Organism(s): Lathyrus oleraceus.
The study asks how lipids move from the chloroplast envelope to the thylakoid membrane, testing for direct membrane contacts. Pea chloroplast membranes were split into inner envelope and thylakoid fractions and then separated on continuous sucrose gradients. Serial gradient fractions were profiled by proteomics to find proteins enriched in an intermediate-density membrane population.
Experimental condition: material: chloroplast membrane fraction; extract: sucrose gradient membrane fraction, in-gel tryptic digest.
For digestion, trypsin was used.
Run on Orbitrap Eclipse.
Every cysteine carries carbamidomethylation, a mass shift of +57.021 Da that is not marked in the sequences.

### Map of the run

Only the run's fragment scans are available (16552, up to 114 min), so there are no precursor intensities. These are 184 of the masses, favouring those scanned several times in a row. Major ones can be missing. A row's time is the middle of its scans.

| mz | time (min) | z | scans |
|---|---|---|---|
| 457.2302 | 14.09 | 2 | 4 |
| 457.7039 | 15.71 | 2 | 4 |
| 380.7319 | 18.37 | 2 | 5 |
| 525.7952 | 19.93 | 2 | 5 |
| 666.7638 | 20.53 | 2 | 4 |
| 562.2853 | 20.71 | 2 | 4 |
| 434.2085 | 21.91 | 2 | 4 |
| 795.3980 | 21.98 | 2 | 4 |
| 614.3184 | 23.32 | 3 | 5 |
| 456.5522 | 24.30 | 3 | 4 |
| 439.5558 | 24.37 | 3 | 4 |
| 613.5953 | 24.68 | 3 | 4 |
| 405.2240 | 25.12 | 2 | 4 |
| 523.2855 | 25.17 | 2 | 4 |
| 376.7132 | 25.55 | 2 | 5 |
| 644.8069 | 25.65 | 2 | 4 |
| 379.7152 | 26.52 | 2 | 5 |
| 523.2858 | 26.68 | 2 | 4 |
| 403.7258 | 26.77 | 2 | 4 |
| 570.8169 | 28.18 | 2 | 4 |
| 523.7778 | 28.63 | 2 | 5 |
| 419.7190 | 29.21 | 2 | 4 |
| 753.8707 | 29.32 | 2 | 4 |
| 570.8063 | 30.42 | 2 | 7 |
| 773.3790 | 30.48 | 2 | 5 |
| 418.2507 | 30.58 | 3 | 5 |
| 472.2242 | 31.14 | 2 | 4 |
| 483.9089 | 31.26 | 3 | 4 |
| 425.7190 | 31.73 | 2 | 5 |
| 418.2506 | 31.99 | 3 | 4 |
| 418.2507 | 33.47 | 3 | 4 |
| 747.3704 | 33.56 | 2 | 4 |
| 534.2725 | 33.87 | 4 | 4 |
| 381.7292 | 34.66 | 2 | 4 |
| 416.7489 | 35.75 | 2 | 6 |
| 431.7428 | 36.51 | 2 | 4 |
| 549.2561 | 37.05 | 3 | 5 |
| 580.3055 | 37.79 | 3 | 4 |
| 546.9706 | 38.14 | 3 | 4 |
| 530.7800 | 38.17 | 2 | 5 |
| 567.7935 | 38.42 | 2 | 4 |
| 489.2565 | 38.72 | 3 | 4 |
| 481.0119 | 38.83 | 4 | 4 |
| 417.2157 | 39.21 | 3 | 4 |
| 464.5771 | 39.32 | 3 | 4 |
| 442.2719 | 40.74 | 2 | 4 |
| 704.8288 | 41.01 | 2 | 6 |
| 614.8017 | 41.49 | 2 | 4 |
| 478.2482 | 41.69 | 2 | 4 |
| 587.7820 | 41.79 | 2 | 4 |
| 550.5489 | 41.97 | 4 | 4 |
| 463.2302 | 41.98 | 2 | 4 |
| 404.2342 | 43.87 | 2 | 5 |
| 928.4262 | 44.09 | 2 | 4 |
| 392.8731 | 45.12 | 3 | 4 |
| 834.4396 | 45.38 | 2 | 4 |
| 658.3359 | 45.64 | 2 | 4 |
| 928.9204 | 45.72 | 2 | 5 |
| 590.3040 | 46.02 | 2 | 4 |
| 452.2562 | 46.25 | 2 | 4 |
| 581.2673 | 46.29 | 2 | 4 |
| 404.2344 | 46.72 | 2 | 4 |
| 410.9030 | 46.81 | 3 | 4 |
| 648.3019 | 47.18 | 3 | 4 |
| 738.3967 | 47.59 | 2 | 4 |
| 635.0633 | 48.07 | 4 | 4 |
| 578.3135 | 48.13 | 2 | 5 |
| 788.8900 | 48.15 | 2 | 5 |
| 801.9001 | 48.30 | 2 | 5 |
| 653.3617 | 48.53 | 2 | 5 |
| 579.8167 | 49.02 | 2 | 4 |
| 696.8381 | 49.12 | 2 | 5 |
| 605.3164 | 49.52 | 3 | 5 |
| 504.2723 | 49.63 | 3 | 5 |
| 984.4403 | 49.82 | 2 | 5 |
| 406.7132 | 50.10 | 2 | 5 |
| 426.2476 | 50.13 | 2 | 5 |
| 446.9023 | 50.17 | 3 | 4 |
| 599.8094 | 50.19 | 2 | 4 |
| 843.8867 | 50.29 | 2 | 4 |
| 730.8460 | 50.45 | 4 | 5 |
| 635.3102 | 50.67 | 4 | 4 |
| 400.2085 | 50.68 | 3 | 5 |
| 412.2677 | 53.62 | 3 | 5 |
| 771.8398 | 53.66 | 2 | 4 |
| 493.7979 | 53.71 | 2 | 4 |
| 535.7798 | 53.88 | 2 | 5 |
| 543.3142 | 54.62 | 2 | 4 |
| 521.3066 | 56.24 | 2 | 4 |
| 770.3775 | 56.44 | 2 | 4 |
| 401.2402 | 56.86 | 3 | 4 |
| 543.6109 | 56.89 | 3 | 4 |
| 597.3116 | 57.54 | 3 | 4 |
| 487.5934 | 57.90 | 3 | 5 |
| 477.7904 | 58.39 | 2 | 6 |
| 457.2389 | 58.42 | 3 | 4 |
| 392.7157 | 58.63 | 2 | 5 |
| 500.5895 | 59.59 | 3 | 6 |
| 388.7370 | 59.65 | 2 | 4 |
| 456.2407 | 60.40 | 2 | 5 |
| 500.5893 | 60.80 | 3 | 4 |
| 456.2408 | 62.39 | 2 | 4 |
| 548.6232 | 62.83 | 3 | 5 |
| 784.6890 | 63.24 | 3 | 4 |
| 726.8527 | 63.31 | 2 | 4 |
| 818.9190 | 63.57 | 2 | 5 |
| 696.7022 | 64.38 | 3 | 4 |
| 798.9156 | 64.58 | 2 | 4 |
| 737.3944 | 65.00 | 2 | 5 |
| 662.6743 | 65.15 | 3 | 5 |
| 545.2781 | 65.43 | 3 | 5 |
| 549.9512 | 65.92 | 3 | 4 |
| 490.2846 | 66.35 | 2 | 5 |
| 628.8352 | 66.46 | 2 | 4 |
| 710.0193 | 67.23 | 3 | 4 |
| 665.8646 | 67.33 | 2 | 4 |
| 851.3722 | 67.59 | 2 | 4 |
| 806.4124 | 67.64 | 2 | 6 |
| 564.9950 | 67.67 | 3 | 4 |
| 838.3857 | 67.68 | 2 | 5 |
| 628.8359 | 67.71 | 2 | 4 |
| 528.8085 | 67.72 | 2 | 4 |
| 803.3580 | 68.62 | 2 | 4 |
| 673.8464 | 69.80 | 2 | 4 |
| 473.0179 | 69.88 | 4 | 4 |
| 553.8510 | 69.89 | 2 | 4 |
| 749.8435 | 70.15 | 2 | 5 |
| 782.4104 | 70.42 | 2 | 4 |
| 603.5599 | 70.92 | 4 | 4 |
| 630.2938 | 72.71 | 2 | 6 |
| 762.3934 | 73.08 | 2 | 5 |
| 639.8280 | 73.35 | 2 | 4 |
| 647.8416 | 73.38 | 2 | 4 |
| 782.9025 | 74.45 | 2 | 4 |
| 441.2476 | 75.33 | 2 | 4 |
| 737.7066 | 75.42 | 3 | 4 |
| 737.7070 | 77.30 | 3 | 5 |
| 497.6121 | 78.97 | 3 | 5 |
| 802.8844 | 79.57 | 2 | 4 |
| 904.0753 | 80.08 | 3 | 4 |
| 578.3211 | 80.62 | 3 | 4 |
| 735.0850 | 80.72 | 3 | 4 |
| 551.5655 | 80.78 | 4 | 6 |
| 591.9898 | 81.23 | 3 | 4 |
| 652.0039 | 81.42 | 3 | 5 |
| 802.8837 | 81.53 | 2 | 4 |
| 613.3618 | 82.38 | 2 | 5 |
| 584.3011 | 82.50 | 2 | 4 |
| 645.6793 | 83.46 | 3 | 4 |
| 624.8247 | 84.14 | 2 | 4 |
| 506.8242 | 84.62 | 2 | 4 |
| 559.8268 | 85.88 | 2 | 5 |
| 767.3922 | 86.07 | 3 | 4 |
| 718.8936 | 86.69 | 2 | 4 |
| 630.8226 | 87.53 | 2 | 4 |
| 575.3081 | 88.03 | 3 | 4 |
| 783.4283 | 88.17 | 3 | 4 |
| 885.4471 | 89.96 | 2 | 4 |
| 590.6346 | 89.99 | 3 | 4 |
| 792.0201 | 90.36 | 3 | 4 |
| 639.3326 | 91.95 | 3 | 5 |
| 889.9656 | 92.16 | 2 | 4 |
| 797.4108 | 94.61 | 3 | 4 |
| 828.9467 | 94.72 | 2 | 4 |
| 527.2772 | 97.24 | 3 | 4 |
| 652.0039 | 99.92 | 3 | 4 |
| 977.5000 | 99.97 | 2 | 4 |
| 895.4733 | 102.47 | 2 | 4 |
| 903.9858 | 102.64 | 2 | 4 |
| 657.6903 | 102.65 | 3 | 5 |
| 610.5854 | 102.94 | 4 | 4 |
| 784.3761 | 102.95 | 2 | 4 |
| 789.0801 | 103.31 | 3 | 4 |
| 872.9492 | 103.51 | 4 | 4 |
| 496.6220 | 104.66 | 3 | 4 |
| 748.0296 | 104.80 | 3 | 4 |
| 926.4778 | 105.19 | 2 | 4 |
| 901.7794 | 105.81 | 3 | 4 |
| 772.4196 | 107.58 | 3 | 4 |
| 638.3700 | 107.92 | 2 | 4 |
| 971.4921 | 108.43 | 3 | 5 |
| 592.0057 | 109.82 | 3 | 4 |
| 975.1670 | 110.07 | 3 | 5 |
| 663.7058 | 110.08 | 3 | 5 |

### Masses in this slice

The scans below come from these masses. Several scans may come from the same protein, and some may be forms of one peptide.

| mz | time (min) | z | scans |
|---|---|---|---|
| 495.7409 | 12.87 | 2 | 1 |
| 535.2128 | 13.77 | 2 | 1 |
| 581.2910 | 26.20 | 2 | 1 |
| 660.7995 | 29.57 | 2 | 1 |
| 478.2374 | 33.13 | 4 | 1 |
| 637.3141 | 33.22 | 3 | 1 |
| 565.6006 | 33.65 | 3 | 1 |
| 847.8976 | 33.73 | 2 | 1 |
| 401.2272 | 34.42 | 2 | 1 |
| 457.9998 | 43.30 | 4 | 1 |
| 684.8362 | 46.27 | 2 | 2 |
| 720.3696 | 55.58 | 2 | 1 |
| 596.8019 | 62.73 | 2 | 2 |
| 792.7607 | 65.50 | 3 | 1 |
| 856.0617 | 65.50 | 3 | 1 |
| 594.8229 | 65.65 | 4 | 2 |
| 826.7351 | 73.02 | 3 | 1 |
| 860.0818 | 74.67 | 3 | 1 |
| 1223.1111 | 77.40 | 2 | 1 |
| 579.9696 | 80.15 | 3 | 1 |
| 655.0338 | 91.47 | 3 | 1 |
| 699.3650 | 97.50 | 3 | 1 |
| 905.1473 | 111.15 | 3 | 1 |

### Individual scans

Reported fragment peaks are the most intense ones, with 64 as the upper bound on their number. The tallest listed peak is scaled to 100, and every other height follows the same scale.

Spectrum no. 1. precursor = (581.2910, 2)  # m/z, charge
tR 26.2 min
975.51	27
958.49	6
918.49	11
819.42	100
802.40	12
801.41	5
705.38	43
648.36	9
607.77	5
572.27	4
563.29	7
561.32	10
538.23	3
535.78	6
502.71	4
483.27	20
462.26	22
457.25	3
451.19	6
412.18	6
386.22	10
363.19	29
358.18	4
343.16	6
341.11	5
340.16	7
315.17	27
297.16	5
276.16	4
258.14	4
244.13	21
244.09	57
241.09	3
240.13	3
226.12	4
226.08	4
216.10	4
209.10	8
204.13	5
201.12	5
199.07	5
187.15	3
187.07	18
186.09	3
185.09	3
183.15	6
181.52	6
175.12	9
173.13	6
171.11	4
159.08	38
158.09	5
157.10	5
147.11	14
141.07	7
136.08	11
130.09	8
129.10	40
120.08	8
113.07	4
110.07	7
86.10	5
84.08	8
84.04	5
Peptide call: N(deam)AGVNGSVVSEK
How sure: confident, 98%
Assignments:
  147.11 y1 +K
  276.16 y2 +E
  363.19 y3 +S
  462.26 y4 +V
  561.32 y5 +V
  648.36 y6 +S
  705.38 y7 +G
  819.42 y8 +N
  918.49 y9 +V
  975.51 y10 +G
  187.07 b2 +N(deam)A
  244.09 b3 +G
  343.16 b4 +V
  129.10 y1-18
  130.09 y1-17
  258.14 y2-18
  801.41 y8-18
  802.40 y8-17
  958.49 y10-17
  226.08 b3-18
  159.08 a2
  216.10 a3
  315.17 a4
  157.10 internal GV
  226.12 internal GSV-18
  244.13 internal GSV
  358.18 internal VNGS
  84.04 E-18 immonium
  84.08 K-17 immonium

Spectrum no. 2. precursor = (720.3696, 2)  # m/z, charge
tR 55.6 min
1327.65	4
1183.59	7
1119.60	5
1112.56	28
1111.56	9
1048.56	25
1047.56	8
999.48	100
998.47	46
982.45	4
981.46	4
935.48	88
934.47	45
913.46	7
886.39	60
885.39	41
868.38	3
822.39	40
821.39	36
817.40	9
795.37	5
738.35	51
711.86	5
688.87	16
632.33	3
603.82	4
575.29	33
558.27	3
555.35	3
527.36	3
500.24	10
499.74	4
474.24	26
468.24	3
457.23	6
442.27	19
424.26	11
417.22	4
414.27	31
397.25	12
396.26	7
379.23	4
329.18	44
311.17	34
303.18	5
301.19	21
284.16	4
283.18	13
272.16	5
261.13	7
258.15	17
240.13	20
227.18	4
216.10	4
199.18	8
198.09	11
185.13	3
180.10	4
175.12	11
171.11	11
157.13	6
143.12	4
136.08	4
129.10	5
Peptide call: LGSAILM(ox)YTGNQR
How sure: confident, 99%
Assignments:
  175.12 y1 +R
  303.18 y2 +Q
  417.22 y3 +N
  474.24 y4 +G
  575.29 y5 +T
  738.35 y6 +Y
  885.39 y7 +M(ox)
  998.47 y8 +L
  499.74 y8(2+)
  1111.56 y9 +I
  171.11 b2 +LG
  258.15 b3 +S
  329.18 b4 +A
  442.27 b5 +I
  555.35 b6 +L
  558.27 y5-17
  821.39 y7-64
  934.47 y8-64
  1047.56 y9-64
  240.13 b3-18
  311.17 b4-18
  424.26 b5-18
  143.12 a2
  301.19 a4
  414.27 a5
  527.36 a6
  711.86 parent-17(2+)
  198.09 internal GSA-18
  216.10 internal GSA
  272.16 internal SAI
  136.08 Y immonium

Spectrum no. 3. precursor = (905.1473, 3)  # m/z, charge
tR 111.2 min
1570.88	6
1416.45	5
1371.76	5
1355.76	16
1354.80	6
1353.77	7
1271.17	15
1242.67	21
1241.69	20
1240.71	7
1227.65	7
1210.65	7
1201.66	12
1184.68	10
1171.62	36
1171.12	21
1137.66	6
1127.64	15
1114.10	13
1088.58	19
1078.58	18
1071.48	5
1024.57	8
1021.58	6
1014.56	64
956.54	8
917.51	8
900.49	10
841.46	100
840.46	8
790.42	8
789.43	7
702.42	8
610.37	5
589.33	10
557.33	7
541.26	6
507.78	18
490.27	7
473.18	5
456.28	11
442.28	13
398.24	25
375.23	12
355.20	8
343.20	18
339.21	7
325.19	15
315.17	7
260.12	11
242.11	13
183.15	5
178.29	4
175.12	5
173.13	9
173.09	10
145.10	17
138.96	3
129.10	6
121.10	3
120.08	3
Peptide call: TASLNADELDISKLDLPSQLVDSLR
How sure: confident, 99%
Assignments:
  175.12 y1 +R
  375.23 y3 +SL
  490.27 y4 +D
  589.33 y5 +V
  702.42 y6 +L
  917.51 y8 +SQ
  1014.56 y9 +P
  507.78 y9(2+)
  1127.64 y10 +L
  1242.67 y11 +D
  1355.76 y12 +L
  1570.88 y14 +SK
  956.54 y17(2+) +LDI
  1078.58 y19(2+) +DE
  1114.10 y20(2+) +A
  1171.12 y21(2+) +N
  1227.65 y22(2+) +L
  1271.17 y23(2+) +S
  173.09 b2 +TA
  260.12 b3 +S
  343.20 y6-17(2+)
  900.49 y8-17
  242.11 b3-18
  355.20 b4-18
  541.26 b6-17
  145.10 a2
  315.17 internal SLN
  473.18 internal DELD
  1171.62 y21(2+) iso1

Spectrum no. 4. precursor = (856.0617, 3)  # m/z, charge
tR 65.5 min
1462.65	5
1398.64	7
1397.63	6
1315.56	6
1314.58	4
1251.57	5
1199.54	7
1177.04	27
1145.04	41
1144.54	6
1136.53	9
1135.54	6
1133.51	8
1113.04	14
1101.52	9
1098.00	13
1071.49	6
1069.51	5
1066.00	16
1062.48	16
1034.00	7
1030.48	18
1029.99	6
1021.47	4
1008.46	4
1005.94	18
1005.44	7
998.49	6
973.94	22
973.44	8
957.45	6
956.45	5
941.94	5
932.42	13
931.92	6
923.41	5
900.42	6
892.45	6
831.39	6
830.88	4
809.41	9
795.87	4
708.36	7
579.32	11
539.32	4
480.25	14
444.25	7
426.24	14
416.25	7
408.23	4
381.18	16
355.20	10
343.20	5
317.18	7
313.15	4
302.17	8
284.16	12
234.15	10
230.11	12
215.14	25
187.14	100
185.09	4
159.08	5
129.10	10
Peptide call: TLSAALMSDAKFDGADM(diox)TEVVM(ox)SK
How sure: doubtful, 35%
Competing matches: anything else [leaning, 65%]
Assignments:
  234.15 y2 +SK
  381.18 y3 +M(ox)
  480.25 y4 +V
  579.32 y5 +V
  708.36 y6 +E
  809.41 y7 +T
  1005.44 y18(2+)
  215.14 b2 +TL
  302.17 b3 +S
  444.25 b5 +AA
  129.10 y1-18
  317.18 y3-64
  973.44 y18-64(2+)
  284.16 b3-18
  355.20 b4-18
  426.24 b5-18
  539.32 b6-18
  187.14 a2
  416.25 a5
  230.11 internal SAA
  343.20 internal LSAA

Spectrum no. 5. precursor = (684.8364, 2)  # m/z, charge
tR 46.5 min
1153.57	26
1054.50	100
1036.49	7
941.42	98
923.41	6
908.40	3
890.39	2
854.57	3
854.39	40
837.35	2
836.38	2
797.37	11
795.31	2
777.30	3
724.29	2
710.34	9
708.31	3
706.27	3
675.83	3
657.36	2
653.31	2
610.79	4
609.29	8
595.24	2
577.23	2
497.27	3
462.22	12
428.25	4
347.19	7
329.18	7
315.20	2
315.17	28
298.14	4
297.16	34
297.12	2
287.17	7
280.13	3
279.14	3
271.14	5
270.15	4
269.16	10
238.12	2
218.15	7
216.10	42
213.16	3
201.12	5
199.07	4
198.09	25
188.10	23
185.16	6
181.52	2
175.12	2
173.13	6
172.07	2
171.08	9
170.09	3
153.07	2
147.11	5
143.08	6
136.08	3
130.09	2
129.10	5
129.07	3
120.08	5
Peptide call: NTVLSGSTFDEAK
How sure: confident, 99%
Assignments:
  147.11 y1 +K
  218.15 y2 +A
  347.19 y3 +E
  462.22 y4 +D
  609.29 y5 +F
  710.34 y6 +T
  797.37 y7 +S
  854.39 y8 +G
  941.42 y9 +S
  1054.50 y10 +L
  1153.57 y11 +V
  216.10 b2 +NT
  315.17 b3 +V
  428.25 b4 +L
  129.10 y1-18
  130.09 y1-17
  201.12 y2-17
  329.18 y3-18
  836.38 y8-18
  837.35 y8-17
  923.41 y9-18
  1036.49 y10-18
  198.09 b2-18
  199.07 b2-17
  297.16 b3-18
  298.14 b3-17
  497.27 b5-18
  188.10 a2
  287.17 a3
  675.83 parent-18(2+)
  185.16 internal VL-28
  213.16 internal VL
  120.08 F immonium

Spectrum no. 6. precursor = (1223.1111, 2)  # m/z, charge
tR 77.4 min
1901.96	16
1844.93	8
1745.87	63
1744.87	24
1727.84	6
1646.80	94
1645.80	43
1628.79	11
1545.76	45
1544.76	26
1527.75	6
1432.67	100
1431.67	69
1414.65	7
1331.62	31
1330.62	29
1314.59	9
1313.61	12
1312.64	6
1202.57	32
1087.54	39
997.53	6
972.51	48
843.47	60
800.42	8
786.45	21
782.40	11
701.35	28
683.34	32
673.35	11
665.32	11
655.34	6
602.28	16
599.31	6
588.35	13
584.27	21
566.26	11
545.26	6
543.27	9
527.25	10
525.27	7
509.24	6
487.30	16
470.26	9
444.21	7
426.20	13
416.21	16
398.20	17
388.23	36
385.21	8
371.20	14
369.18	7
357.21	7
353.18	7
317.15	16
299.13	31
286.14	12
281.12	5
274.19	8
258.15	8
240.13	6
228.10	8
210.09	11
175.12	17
Peptide call: GTSAVEGVVTLTQDDEGPTTVNVR
How sure: confident, 99%
Assignments:
  175.12 y1 +R
  274.19 y2 +V
  388.23 y3 +N
  487.30 y4 +V
  588.35 y5 +T
  786.45 y7 +PT
  843.47 y8 +G
  972.51 y9 +E
  1087.54 y10 +D
  1202.57 y11 +D
  1330.62 y12 +Q
  1431.67 y13 +T
  1544.76 y14 +L
  1645.80 y15 +T
  1744.87 y16 +V
  317.15 b4
  416.21 b5 +V
  545.26 b6 +E
  602.28 b7 +G
  701.35 b8 +V
  800.42 b9 +V
  1313.61 y12-17
  1414.65 y13-17
  1628.79 y15-17
  1727.84 y16-17
  228.10 b3-18
  299.13 b4-18
  398.20 b5-18
  527.25 b6-18
  584.27 b7-18
  683.34 b8-18
  782.40 b9-18
  673.35 a8
  240.13 internal SAV-18
  258.15 internal SAV
  286.14 internal VEG
  357.21 internal GVVT
  385.21 internal VEGV
  1331.62 y12 iso1
  1432.67 y13 iso1
  1545.76 y14 iso1

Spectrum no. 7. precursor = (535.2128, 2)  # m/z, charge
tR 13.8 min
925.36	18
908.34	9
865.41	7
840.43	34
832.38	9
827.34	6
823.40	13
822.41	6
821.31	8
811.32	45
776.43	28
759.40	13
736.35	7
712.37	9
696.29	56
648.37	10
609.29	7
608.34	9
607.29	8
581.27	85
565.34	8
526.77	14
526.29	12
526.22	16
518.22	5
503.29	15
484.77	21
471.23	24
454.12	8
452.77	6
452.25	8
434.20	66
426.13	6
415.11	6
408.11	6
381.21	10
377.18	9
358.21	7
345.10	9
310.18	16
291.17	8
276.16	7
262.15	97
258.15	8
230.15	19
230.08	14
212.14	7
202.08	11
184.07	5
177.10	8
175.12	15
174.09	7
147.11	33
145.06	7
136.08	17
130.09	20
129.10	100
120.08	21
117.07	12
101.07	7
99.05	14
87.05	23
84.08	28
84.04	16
Peptide call: GSNDDFGDSR
How sure: confident, 99%
Assignments:
  175.12 y1 +R
  262.15 y2 +S
  377.18 y3 +D
  434.20 y4 +G
  581.27 y5 +F
  696.29 y6 +D
  811.32 y7 +D
  925.36 y8 +N
  145.06 b2 +GS
  908.34 y8-17
  117.07 a2
  345.10 internal NDD
  87.05 N immonium
  120.08 F immonium

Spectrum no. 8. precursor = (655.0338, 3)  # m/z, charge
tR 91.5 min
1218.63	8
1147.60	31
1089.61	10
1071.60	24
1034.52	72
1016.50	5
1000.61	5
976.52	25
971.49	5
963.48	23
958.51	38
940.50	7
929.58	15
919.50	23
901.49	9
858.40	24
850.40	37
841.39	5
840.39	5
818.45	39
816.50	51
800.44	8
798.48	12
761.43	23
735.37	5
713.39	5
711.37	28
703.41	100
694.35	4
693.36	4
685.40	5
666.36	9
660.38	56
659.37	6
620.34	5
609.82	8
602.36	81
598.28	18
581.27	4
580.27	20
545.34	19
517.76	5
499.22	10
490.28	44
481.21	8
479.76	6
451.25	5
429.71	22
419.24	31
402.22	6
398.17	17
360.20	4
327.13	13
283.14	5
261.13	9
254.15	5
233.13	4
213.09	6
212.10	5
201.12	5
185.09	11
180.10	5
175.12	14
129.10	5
Peptide call: KSQYLDDIAILTGGTVIR
How sure: confident, 99%
Assignments:
  175.12 y1 +R
  545.34 y5
  602.36 y6 +G
  703.41 y7 +T
  816.50 y8 +L
  929.58 y9 +I
  1000.61 y10 +A
  620.34 b5
  735.37 b6 +D
  850.40 b7 +D
  963.48 b8 +I
  1034.52 b9 +A
  517.76 b9(2+)
  1147.60 b10 +I
  685.40 y7-18
  798.48 y8-18
  1016.50 b9-18
  201.12 internal TV

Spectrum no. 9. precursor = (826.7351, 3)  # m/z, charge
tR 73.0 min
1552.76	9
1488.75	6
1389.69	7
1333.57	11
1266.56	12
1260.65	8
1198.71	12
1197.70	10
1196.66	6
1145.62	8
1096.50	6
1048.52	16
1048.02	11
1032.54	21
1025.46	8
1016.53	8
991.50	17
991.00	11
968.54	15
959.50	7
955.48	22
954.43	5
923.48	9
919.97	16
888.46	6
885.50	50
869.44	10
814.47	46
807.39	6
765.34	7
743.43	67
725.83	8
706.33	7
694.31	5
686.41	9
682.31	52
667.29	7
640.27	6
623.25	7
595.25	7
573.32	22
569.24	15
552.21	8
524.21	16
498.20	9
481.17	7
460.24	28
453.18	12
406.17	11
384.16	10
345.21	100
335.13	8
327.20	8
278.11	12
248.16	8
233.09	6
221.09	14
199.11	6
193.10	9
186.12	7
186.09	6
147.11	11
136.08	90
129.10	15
Peptide call: YGYNAATGKYEDLM(ox)AAGIIDPTK
How sure: confident, 99%
Assignments:
  147.11 y1 +K
  248.16 y2 +T
  345.21 y3 +P
  460.24 y4 +D
  573.32 y5 +I
  686.41 y6 +I
  743.43 y7 +G
  814.47 y8 +A
  885.50 y9 +A
  1032.54 y10 +M(ox)
  1145.62 y11 +L
  1260.65 y12 +D
  1389.69 y13 +E
  1552.76 y14 +Y
  869.44 y16(2+) +GK
  919.97 y17(2+) +T
  955.48 y18(2+) +A
  991.00 y19(2+) +A
  1048.02 y20(2+) +N
  221.09 b2 +YG
  384.16 b3 +Y
  498.20 b4 +N
  569.24 b5 +A
  640.27 b6 +A
  1333.57 b12
  667.29 b12(2+)
  129.10 y1-18
  327.20 y3-18
  968.54 y10-64
  1488.75 y14-64
  923.48 y18-64(2+)
  481.17 b4-17
  552.21 b5-17
  623.25 b6-17
  193.10 a2
  186.09 internal NA
  186.12 internal GK
  199.11 internal PT
  278.11 internal YN
  335.13 internal GYN
  406.17 internal GYNA
  136.08 Y immonium
  991.50 y19(2+) iso1
  1048.52 y20(2+) iso1

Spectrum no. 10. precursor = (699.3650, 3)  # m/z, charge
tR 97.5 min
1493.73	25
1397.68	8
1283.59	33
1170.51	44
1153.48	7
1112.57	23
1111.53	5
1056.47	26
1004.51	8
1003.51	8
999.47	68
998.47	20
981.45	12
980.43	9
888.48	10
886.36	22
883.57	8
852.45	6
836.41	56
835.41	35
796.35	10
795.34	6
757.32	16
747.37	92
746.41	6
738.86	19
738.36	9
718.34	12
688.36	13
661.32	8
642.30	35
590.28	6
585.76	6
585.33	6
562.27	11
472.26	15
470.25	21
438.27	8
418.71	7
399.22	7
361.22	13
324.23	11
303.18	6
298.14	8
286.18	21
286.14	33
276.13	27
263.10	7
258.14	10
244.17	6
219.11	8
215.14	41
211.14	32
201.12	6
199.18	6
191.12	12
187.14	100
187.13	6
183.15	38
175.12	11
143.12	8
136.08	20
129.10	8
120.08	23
Peptide call: TLAFGIPIINGLEDGDHSAR
How sure: confident, 99%
Assignments:
  175.12 y1 +R
  470.25 y4 +HSA
  642.30 y6 +GD
  757.32 y7 +D
  886.36 y8 +E
  999.47 y9 +L
  1056.47 y10 +G
  1170.51 y11 +N
  585.76 y11(2+)
  1283.59 y12 +I
  1493.73 y14 +PI
  747.37 y14(2+)
  215.14 b2 +TL
  286.18 b3 +A
  981.45 y9-18
  1153.48 y11-17
  738.36 y14-18(2+)
  738.86 y14-17(2+)
  472.26 b5-18
  585.33 b6-18
  187.14 a2
  183.15 internal IP-28
  191.12 internal AF-28
  211.14 internal IP
  219.11 internal AF
  276.13 internal AFG
  324.23 internal IPI
  438.27 internal PIIN
  120.08 F immonium
Probable co-eluting peptide: DGLIYPWETFR, charge 2, m/z 698.85; its peaks: b3 286.14, b4 399.22, y6 835.41, y7 998.47

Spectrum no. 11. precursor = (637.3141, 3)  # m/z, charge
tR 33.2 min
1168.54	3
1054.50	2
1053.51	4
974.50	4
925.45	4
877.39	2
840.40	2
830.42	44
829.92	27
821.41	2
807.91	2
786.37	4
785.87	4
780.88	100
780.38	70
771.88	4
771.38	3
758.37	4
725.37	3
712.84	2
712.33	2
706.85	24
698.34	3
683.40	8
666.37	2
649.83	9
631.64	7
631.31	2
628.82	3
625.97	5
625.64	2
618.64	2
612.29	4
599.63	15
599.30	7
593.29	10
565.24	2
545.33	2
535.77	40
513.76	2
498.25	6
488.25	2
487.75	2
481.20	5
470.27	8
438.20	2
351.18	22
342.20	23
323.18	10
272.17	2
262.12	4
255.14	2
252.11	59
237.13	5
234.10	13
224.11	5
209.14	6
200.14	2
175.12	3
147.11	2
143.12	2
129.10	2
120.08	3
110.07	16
Peptide call: GGHVFNIDGAGSDGRPTPR
How sure: confident, 99%
Assignments:
  175.12 y1 +R
  272.17 y2 +P
  470.27 y4 +PT
  683.40 y6 +GR
  342.20 y6(2+)
  535.77 y11(2+)
  593.29 y12(2+) +D
  649.83 y13(2+) +I
  706.85 y14(2+) +N
  780.38 y15(2+) +F
  829.92 y16(2+) +V
  599.30 y17(3+) +H
  252.11 b3 +GGH
  351.18 b4 +V
  498.25 b5 +F
  612.29 b6 +N
  725.37 b7 +I
  840.40 b8 +D
  255.14 y2-17
  666.37 y6-17
  925.45 y9-17
  1053.51 y11-17
  1168.54 y12-17
  698.34 y14-17(2+)
  771.38 y15-18(2+)
  771.88 y15-17(2+)
  821.41 y16-17(2+)
  234.10 b3-18
  224.11 a3
  323.18 a4
  631.31 parent-18(3+)
  631.64 parent-17(3+)
  209.14 internal HV-28
  237.13 internal HV
  262.12 internal FN
  110.07 H immonium
  120.08 F immonium
  599.63 y17(3+) iso1
  780.88 y15(2+) iso1
  830.42 y16(2+) iso1

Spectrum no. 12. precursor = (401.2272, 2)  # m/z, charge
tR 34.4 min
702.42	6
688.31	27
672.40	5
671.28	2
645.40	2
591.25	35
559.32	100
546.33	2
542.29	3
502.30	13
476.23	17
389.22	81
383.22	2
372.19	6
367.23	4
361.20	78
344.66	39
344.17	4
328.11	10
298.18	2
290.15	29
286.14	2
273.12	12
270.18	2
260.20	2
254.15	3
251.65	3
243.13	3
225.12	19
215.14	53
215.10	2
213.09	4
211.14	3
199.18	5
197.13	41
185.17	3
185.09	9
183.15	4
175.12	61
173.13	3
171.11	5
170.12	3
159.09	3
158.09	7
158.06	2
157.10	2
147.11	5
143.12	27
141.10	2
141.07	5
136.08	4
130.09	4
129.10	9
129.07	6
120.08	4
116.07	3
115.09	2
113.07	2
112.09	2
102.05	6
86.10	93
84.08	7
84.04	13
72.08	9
Peptide call: ELGLVDR
How sure: confident, 99%
Assignments:
  175.12 y1 +R
  290.15 y2 +D
  389.22 y3 +V
  502.30 y4 +L
  251.65 y4(2+)
  559.32 y5 +G
  672.40 y6 +L
  243.13 b2 +EL
  158.09 y1-17
  273.12 y2-17
  372.19 y3-17
  542.29 y5-17
  225.12 b2-18
  102.05 a1
  215.14 a2
  143.12 internal LG-28
  171.11 internal LG
  215.10 internal VD
  270.18 internal GLV
  72.08 V immonium
  84.04 E-18 immonium
  86.10 L/I immonium
  112.09 R-17 immonium

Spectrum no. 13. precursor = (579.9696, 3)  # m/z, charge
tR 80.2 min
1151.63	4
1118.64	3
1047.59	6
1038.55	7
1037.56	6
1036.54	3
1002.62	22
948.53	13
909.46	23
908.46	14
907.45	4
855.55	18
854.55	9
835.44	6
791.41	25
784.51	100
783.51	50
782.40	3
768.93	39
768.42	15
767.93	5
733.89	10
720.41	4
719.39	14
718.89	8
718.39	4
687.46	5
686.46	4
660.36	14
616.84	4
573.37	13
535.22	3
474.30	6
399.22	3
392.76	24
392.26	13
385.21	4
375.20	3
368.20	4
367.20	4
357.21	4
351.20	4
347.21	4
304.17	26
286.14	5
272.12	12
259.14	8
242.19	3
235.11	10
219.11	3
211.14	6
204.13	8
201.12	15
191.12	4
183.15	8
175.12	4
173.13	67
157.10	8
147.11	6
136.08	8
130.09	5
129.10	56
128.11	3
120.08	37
Peptide call: GVDFSNAVLDRVNFGK
How sure: confident, 99%
Assignments:
  147.11 y1 +K
  204.13 y2 +G
  351.20 y3 +F
  720.41 y6 +RVN
  835.44 y7 +D
  948.53 y8 +L
  1047.59 y9 +V
  1118.64 y10 +A
  616.84 y11(2+) +N
  660.36 y12(2+) +S
  733.89 y13(2+) +F
  791.41 y14(2+) +D
  157.10 b2 +GV
  272.12 b3 +D
  130.09 y1-17
  782.40 y14-18(2+)
  129.10 a2
  399.22 internal AVLD
  120.08 F immonium
Probable co-eluting peptide: GVFAPIVVVTR, charge 2, m/z 579.36; its peaks: y1 175.12, b3 304.17, b4 375.20, y4 474.30, y5 573.37, y6 686.46, y7 783.51, y8 854.55

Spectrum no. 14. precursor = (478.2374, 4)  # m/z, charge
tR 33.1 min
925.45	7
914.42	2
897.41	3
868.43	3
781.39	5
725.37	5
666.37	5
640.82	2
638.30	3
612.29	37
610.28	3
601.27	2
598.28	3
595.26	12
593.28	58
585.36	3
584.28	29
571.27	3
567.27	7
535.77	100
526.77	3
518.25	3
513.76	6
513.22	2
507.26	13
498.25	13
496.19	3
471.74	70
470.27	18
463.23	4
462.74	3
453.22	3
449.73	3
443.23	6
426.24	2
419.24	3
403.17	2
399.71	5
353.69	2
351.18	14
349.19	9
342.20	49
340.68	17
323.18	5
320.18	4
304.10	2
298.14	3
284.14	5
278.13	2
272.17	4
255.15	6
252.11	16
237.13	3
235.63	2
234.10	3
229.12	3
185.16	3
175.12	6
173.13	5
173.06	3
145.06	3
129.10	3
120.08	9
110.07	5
Same neutral mass as scan 11, in a different charge state and at about the same time. Shared peaks include that scan's b6, b7, y1, y2, y4, y6(2+), y11(2+) and y12(2+).
Peptide call: GGHVFNIDGAGSDGRPTPR
How sure: confident, 99%
Assignments:
  175.12 y1 +R
  272.17 y2 +P
  470.27 y4 +PT
  342.20 y6(2+) +GR
  399.71 y7(2+) +D
  443.23 y8(2+) +S
  471.74 y9(2+) +G
  507.26 y10(2+) +A
  535.77 y11(2+) +G
  593.28 y12(2+) +D
  449.73 y17(4+)
  252.11 b3 +GGH
  351.18 b4 +V
  498.25 b5 +F
  612.29 b6 +N
  725.37 b7 +I
  897.41 b9 +DG
  255.15 y2-17
  666.37 y6-17
  781.39 y7-17
  925.45 y9-17
  462.74 y9-18(2+)
  463.23 y9-17(2+)
  526.77 y11-18(2+)
  584.28 y12-18(2+)
  640.82 y13-18(2+)
  234.10 b3-18
  595.26 b6-17
  298.14 b6-17(2+)
  323.18 a4
  145.06 internal GS
  173.06 internal DG
  229.12 internal ID
  237.13 internal HV
  110.07 H immonium
  120.08 F immonium

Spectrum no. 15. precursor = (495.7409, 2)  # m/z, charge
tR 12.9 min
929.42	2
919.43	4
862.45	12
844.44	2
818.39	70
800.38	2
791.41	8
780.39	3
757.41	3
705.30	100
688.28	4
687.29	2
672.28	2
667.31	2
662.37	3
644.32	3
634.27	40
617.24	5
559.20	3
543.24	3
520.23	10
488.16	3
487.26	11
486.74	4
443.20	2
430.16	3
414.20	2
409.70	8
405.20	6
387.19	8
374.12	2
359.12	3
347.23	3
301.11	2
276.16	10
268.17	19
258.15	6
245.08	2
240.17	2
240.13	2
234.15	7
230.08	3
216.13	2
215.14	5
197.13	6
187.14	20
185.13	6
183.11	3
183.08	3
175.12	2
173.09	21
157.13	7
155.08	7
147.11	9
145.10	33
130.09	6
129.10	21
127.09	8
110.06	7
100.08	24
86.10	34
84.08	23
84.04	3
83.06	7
Peptide call: ATLANDEEK
How sure: confident, 99%
Assignments:
  147.11 y1 +K
  276.16 y2 +E
  405.20 y3 +E
  520.23 y4 +D
  634.27 y5 +N
  705.30 y6 +A
  818.39 y7 +L
  409.70 y7(2+)
  919.43 y8 +T
  173.09 b2 +AT
  129.10 y1-18
  130.09 y1-17
  258.15 y2-18
  387.19 y3-18
  617.24 y5-17
  687.29 y6-18
  688.28 y6-17
  800.38 y7-18
  155.08 b2-18
  268.17 b3-18
  145.10 a2
  486.74 parent-18(2+)
  157.13 internal LA-28
  185.13 internal LA
  187.14 internal TL-28
  197.13 internal TL-18
  215.14 internal TL
  230.08 internal ND
  245.08 internal DE
  301.11 internal AND
  359.12 internal NDE
  374.12 internal DEE
  414.20 internal LAND
  430.16 internal ANDE
  488.16 internal NDEE
  84.04 E-18 immonium
  84.08 K-17 immonium
  86.10 L/I immonium
Probable co-eluting peptide: KAESEVLSK, charge 2, m/z 495.78; its peaks: y2 234.15, y3 347.23, b7 757.41, y7 791.41, b8 844.44, y8 862.45

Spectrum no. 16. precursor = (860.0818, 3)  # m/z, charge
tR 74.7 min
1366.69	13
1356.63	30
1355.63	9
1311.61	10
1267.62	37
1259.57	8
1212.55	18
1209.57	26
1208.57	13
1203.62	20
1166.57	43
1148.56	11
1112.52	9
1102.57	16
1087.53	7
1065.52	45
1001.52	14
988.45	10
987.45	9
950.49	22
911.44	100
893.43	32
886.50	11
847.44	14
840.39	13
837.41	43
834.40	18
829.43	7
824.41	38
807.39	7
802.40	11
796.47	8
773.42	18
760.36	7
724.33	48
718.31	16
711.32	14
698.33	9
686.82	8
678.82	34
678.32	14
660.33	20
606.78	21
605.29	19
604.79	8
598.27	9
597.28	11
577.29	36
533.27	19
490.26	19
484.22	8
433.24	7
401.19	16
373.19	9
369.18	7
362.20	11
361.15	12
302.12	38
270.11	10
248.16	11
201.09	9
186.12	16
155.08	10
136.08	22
Peptide call: NVM(diox)VHNLSPGMVTTDLLM(ox)SGANTK
How sure: leaning, 80%
Competing matches: anything else [doubtful, 20%]
Assignments:
  248.16 y2 +TK
  362.20 y3 +N
  433.24 y4 +A
  490.26 y5 +G
  577.29 y6 +S
  724.33 y7 +M(ox)
  837.41 y8 +L
  950.49 y9 +L
  1065.52 y10 +D
  533.27 y10(2+)
  1166.57 y11 +T
  1267.62 y12 +T
  1366.69 y13 +V
  1212.55 b11
  606.78 b11(2+)
  1311.61 b12 +V
  660.33 y7-64
  773.42 y8-64
  886.50 y9-64
  1001.52 y10-64
  1102.57 y11-64
  1148.56 y11-18
  1203.62 y12-64
  598.27 b11-17(2+)
  698.33 b13-17(2+)
  186.12 a2

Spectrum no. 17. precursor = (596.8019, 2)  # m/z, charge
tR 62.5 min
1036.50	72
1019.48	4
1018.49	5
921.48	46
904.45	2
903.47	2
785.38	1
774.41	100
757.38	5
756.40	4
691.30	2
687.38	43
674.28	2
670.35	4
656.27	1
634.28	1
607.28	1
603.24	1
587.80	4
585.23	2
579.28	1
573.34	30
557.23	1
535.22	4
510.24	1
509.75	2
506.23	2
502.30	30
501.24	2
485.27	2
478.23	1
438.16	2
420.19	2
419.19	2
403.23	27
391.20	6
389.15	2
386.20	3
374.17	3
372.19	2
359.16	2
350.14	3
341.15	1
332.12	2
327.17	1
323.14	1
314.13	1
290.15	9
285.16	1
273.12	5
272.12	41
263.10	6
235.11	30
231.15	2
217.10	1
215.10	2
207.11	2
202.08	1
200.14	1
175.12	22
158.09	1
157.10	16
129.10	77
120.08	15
Relative to scan 13, the neutral mass is about 545.30 Da lighter. Shared peaks include scan 13's b2 and b3. Shifted by that mass: scan 13's y7 to 290.15 (y2 here), y8 to 403.23 (y3 here), y9 to 502.30 (y4 here), y10 to 573.34 (y5 here).
Peptide call: GVDFSNAVLDR
How sure: confident, 99%
Assignments:
  175.12 y1 +R
  290.15 y2 +D
  403.23 y3 +L
  502.30 y4 +V
  573.34 y5 +A
  687.38 y6 +N
  774.41 y7 +S
  921.48 y8 +F
  1036.50 y9 +D
  157.10 b2 +GV
  272.12 b3 +D
  419.19 b4 +F
  506.23 b5 +S
  691.30 b7 +NA
  1018.49 b10 +VLD
  158.09 y1-17
  273.12 y2-17
  386.20 y3-17
  485.27 y4-17
  670.35 y6-17
  756.40 y7-18
  757.38 y7-17
  904.45 y8-17
  1019.48 y9-17
  509.75 y9-18(2+)
  510.24 y9-17(2+)
  603.24 b6-17
  674.28 b7-17
  129.10 a2
  391.20 a4
  478.23 a5
  587.80 parent-18(2+)
  202.08 internal SN
  207.11 internal FS-28
  215.10 internal VD
  217.10 internal FS-18
  235.11 internal FS
  263.10 internal DF
  285.16 internal NAV
  332.12 internal DFS-18
  350.14 internal DFS
  372.19 internal SNAV
  420.19 internal FSNA
  120.08 F immonium

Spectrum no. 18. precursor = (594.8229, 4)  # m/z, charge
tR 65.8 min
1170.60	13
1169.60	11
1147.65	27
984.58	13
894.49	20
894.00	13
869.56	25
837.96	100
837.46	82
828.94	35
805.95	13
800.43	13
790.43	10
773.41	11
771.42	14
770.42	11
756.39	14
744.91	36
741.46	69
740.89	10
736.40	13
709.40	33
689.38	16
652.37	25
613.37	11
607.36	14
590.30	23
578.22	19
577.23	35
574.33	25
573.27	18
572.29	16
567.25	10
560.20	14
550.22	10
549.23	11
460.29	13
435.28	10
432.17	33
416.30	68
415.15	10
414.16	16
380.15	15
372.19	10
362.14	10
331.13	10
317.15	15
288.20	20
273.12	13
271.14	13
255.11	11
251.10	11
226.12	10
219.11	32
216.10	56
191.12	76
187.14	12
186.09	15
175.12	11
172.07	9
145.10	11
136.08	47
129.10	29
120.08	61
Peptide call: AFVGNTIGQANGVYDKPLDLRK
How sure: confident, 99%
Assignments:
  416.30 y3 +LRK
  741.46 y6 +PLD
  869.56 y7 +K
  435.28 y7(2+)
  984.58 y8 +D
  1147.65 y9 +Y
  574.33 y9(2+)
  652.37 y11(2+) +GV
  709.40 y12(2+) +N
  744.91 y13(2+) +A
  837.46 y15(2+) +GQ
  894.00 y16(2+) +I
  219.11 b2 +AF
  590.30 b6
  129.10 y1-18
  736.40 y13-17(2+)
  800.43 y14-17(2+)
  828.94 y15-17(2+)
  572.29 b6-18
  191.12 a2
  172.07 internal GN
  186.09 internal GQ
  216.10 internal NT
  255.11 internal GNT-18
  271.14 internal VGN
  273.12 internal GNT
  372.19 internal VGNT
  120.08 F immonium
  136.08 Y immonium
  837.96 y15(2+) iso1
  894.49 y16(2+) iso1

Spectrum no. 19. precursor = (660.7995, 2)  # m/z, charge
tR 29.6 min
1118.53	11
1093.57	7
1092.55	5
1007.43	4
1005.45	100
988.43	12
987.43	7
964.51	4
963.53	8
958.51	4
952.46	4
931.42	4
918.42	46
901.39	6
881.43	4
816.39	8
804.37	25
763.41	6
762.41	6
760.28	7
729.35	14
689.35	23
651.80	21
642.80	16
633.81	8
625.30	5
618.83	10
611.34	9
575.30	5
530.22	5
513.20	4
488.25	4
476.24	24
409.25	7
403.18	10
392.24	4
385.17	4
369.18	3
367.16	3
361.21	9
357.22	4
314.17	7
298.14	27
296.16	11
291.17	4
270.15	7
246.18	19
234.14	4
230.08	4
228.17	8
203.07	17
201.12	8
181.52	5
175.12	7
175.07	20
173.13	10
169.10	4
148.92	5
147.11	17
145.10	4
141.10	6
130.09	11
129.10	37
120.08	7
Peptide call: DSLSNDNVDDVK
How sure: confident, 99%
Assignments:
  147.11 y1 +K
  246.18 y2 +V
  361.21 y3 +D
  476.24 y4 +D
  575.30 y5 +V
  689.35 y6 +N
  804.37 y7 +D
  918.42 y8 +N
  1005.45 y9 +S
  1118.53 y10 +L
  203.07 b2 +DS
  403.18 b4 +LS
  129.10 y1-18
  130.09 y1-17
  228.17 y2-18
  901.39 y8-17
  987.43 y9-18
  988.43 y9-17
  298.14 b3-18
  385.17 b4-18
  175.07 a2
  173.13 internal SL-28
  201.12 internal SL
  230.08 internal ND

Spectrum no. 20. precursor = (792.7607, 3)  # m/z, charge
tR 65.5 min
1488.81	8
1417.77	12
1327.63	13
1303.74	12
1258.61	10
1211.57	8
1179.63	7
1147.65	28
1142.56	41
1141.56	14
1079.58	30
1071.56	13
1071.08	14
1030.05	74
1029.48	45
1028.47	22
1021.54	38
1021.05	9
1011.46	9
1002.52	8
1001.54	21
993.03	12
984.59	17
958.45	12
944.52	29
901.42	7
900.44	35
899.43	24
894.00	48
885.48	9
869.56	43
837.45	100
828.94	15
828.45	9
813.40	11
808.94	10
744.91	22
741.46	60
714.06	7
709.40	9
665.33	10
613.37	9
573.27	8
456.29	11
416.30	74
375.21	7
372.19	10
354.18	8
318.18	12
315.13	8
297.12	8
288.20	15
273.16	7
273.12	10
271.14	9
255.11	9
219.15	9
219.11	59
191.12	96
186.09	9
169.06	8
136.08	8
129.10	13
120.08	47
The same neutral mass as scan 18, in a different charge state and at about the same time. The peaks in common include that scan's y6, y7, y8, y9, y12(2+), y13(2+), y15(2+) and y16(2+).
Peptide call: AFVGNTIGQANGVYDKPLDLRK
How sure: confident, 99%
Assignments:
  416.30 y3 +LRK
  741.46 y6 +PLD
  869.56 y7 +K
  984.59 y8 +D
  1147.65 y9 +Y
  1303.74 y11 +GV
  1417.77 y12 +N
  709.40 y12(2+)
  1488.81 y13 +A
  744.91 y13(2+)
  808.94 y14(2+) +Q
  837.45 y15(2+) +G
  894.00 y16(2+) +I
  944.52 y17(2+) +T
  1001.54 y18(2+) +N
  1030.05 y19(2+) +G
  1079.58 y20(2+) +V
  219.11 b2 +AF
  318.18 b3 +V
  375.21 b4 +G
  129.10 y1-18
  828.45 y15-18(2+)
  828.94 y15-17(2+)
  885.48 y16-17(2+)
  993.03 y18-17(2+)
  1021.05 y19-18(2+)
  1021.54 y19-17(2+)
  573.27 b6-17
  191.12 a2
  186.09 internal GQ
  255.11 internal GNT-18
  271.14 internal VGN
  273.12 internal GNT
  372.19 internal VGNT
  120.08 F immonium
  136.08 Y immonium

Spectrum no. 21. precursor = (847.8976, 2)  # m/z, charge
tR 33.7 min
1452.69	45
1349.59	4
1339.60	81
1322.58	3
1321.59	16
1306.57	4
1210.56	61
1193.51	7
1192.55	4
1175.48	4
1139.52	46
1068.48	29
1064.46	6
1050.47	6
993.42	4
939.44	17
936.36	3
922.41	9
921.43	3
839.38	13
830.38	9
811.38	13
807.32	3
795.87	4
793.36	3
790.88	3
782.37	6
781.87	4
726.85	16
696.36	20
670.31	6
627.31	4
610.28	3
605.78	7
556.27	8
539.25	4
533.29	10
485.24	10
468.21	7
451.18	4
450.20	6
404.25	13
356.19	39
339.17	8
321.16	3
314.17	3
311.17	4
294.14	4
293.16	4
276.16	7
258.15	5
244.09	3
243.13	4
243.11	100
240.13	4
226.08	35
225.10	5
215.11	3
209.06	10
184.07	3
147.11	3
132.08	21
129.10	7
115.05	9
Peptide call: NQIEAAEQDYEKEK
How sure: confident, 99%
Assignments:
  147.11 y1 +K
  276.16 y2 +E
  404.25 y3 +K
  533.29 y4 +E
  696.36 y5 +Y
  811.38 y6 +D
  939.44 y7 +Q
  1068.48 y8 +E
  1139.52 y9 +A
  1210.56 y10 +A
  605.78 y10(2+)
  1339.60 y11 +E
  670.31 y11(2+)
  1452.69 y12 +I
  726.85 y12(2+)
  790.88 y13(2+) +Q
  243.11 b2 +NQ
  356.19 b3 +I
  485.24 b4 +E
  556.27 b5 +A
  627.31 b6 +A
  129.10 y1-18
  258.15 y2-18
  921.43 y7-18
  922.41 y7-17
  1050.47 y8-18
  1192.55 y10-18
  1321.59 y11-18
  1322.58 y11-17
  781.87 y13-18(2+)
  782.37 y13-17(2+)
  225.10 b2-18
  226.08 b2-17
  339.17 b3-17
  468.21 b4-17
  539.25 b5-17
  610.28 b6-17
  215.11 a2
  839.38 parent-17(2+)
  243.13 internal IE
  244.09 internal QD
  314.17 internal IEA

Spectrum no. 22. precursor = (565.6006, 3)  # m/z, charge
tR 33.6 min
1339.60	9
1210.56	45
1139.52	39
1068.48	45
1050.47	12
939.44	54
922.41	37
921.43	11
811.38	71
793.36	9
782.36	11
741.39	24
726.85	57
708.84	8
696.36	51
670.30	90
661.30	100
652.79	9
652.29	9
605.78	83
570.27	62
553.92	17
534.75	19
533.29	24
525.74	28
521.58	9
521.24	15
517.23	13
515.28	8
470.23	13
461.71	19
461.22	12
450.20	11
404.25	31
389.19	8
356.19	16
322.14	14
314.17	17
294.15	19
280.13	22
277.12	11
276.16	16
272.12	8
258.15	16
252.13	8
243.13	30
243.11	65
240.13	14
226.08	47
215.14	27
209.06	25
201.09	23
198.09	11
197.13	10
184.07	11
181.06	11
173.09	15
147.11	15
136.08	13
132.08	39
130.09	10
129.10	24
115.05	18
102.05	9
The same neutral mass as scan 21, in a different charge state and at about the same time. Shared peaks include that scan's y7, y8, y9, y10, y10(2+), y11, y11(2+) and y12(2+).
Peptide call: NQIEAAEQDYEKEK
How sure: confident, 99%
Assignments:
  147.11 y1 +K
  276.16 y2 +E
  404.25 y3 +K
  533.29 y4 +E
  696.36 y5 +Y
  811.38 y6 +D
  939.44 y7 +Q
  470.23 y7(2+)
  1068.48 y8 +E
  534.75 y8(2+)
  1139.52 y9 +A
  570.27 y9(2+)
  1210.56 y10 +A
  605.78 y10(2+)
  1339.60 y11 +E
  670.30 y11(2+)
  726.85 y12(2+) +I
  243.11 b2 +NQ
  356.19 b3 +I
  129.10 y1-18
  130.09 y1-17
  258.15 y2-18
  515.28 y4-18
  921.43 y7-18
  922.41 y7-17
  461.22 y7-18(2+)
  461.71 y7-17(2+)
  1050.47 y8-18
  525.74 y8-18(2+)
  661.30 y11-18(2+)
  782.36 y13-17(2+)
  226.08 b2-17
  173.09 internal EA-28
  201.09 internal EA
  215.14 internal IE-28
  243.13 internal IE
  272.12 internal EAA
  314.17 internal IEA
  102.05 E immonium
  136.08 Y immonium

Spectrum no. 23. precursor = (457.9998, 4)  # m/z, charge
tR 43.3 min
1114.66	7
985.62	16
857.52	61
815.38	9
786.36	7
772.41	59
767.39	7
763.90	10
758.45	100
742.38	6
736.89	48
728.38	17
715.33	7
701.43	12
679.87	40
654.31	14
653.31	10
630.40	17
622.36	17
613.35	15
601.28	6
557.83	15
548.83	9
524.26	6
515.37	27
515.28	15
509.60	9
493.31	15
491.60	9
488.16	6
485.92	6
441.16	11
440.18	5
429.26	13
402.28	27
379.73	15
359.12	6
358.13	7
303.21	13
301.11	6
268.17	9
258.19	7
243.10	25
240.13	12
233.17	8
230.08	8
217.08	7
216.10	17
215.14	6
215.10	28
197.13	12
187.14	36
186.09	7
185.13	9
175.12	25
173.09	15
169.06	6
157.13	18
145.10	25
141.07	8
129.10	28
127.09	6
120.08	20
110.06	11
Against scan 15, the neutral mass is about 838.50 Da heavier. The peaks in common include scan 15's b2. Moved by the same mass: that scan's y1 to 985.62 (y9 here), y2 to 1114.66 (y10 here).
Peptide call: ATLANDEEKVGADIVKR
How sure: confident, 99%
Assignments:
  175.12 y1 +R
  303.21 y2 +K
  402.28 y3 +V
  515.37 y4 +I
  258.19 y4(2+)
  630.40 y5 +D
  701.43 y6 +A
  758.45 y7 +G
  379.73 y7(2+)
  857.52 y8 +V
  429.26 y8(2+)
  985.62 y9 +K
  493.31 y9(2+)
  1114.66 y10 +E
  557.83 y10(2+)
  622.36 y11(2+) +E
  679.87 y12(2+) +D
  736.89 y13(2+) +N
  491.60 y13(3+)
  772.41 y14(2+) +A
  515.28 y14(3+)
  173.09 b2 +AT
  715.33 b7
  763.90 b15(2+)
  548.83 y10-18(2+)
  613.35 y11-18(2+)
  728.38 y13-17(2+)
  268.17 b3-18
  145.10 a2
  157.13 internal LA-28
  185.13 internal LA
  186.09 internal AN
  187.14 internal TL-28
  197.13 internal TL-18
  215.14 internal TL
  230.08 internal ND
  301.11 internal AND
  359.12 internal NDE
  488.16 internal NDEE

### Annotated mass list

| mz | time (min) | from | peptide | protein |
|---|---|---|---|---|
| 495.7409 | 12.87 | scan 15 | ATLANDEEK | a variant or close relative of RuBisCO large subunit-binding protein subunit beta, chloroplastic (P08927) |
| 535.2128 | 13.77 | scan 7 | GSNDDFGDSR | RNA helicase (A0A9D4XTH6) |
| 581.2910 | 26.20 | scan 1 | N(deam)AGVNGSVVSEK | RuBisCO large subunit-binding protein subunit beta, chloroplastic (P08927) |
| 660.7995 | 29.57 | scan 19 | DSLSNDNVDDVK | Endoplasmin homolog (A0A9D4VYL1) |
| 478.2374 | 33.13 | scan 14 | GGHVFNIDGAGSDGRPTPR | chlorophyll(ide) b reductase (A0A9D5AQL5) |
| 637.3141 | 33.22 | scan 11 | GGHVFNIDGAGSDGRPTPR | chlorophyll(ide) b reductase (A0A9D5AQL5) |
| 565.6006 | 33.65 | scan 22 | NQIEAAEQDYEKEK | a variant or close relative of RuBisCO large subunit-binding protein subunit beta, chloroplastic (P08927) |
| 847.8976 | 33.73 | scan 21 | NQIEAAEQDYEKEK | a variant or close relative of RuBisCO large subunit-binding protein subunit beta, chloroplastic (P08927) |
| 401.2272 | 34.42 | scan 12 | ELGLVDR | threonine synthase (A0A9D4X2Q2) |
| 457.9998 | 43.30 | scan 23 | ATLANDEEKVGADIVKR | a variant or close relative of RuBisCO large subunit-binding protein subunit beta, chloroplastic (P08927) |
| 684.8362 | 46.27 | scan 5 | NTVLSGSTFDEAK | Thylakoid lumenal 17.4 kDa protein (A0A9D4WPU8) |
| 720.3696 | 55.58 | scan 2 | LGSAILM(ox)YTGNQR | RNA helicase (A0A9D4XTH6) |
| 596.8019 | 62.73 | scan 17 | GVDFSNAVLDR | Thylakoid lumenal 17.4 kDa protein (A0A9D4WPU8) |
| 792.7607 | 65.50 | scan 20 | AFVGNTIGQANGVYDKPLDLRK | Thylakoid lumenal 17.4 kDa protein (A0A9D4WPU8) |
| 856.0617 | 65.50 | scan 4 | TLSAALMSDAKFDGADM(diox)TEVVM(ox)SK (only a guess) | Thylakoid lumenal 17.4 kDa protein (A0A9D4WPU8), if the peptide is right |
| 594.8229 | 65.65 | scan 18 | AFVGNTIGQANGVYDKPLDLRK | Thylakoid lumenal 17.4 kDa protein (A0A9D4WPU8) |
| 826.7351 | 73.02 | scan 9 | YGYNAATGKYEDLM(ox)AAGIIDPTK | RuBisCO large subunit-binding protein subunit beta, chloroplastic (P08927) |
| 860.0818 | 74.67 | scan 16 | NVM(diox)VHNLSPGMVTTDLLM(ox)SGANTK (uncertain) | chlorophyll(ide) b reductase (A0A9D5AQL5), if the peptide is right |
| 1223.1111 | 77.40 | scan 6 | GTSAVEGVVTLTQDDEGPTTVNVR | SODCP |
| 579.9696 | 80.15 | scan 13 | GVDFSNAVLDRVNFGK | Thylakoid lumenal 17.4 kDa protein (A0A9D4WPU8) |
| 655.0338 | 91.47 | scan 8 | KSQYLDDIAILTGGTVIR | RuBisCO large subunit-binding protein subunit beta, chloroplastic (P08927) |
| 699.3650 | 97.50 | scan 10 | TLAFGIPIINGLEDGDHSAR | RNA helicase (A0A9D4XTH6) |
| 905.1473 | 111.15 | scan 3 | TASLNADELDISKLDLPSQLVDSLR | RNA helicase (A0A9D4XTH6) |

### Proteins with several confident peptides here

- Scans 1, 8, 9, 15, 21, 22 and 23: 6 peptides of RuBisCO large subunit-binding protein subunit beta, chloroplastic (P08927) or of its close relatives.
- Scans 2, 3, 7 and 10: 4 peptides of RNA helicase (KIW84_030752, A0A9D4XTH6). These scans cover residues 109-133, 168-187, 460-472 and 685-694 of its 784 residues.
- Scans 5, 13, 17, 18 and 20: 4 peptides of Thylakoid lumenal 17.4 kDa protein (KIW84_052352, A0A9D4WPU8). These scans cover residues 100-121, 168-183 and 193-205 of its 241 residues. Scan 4 may belong here too.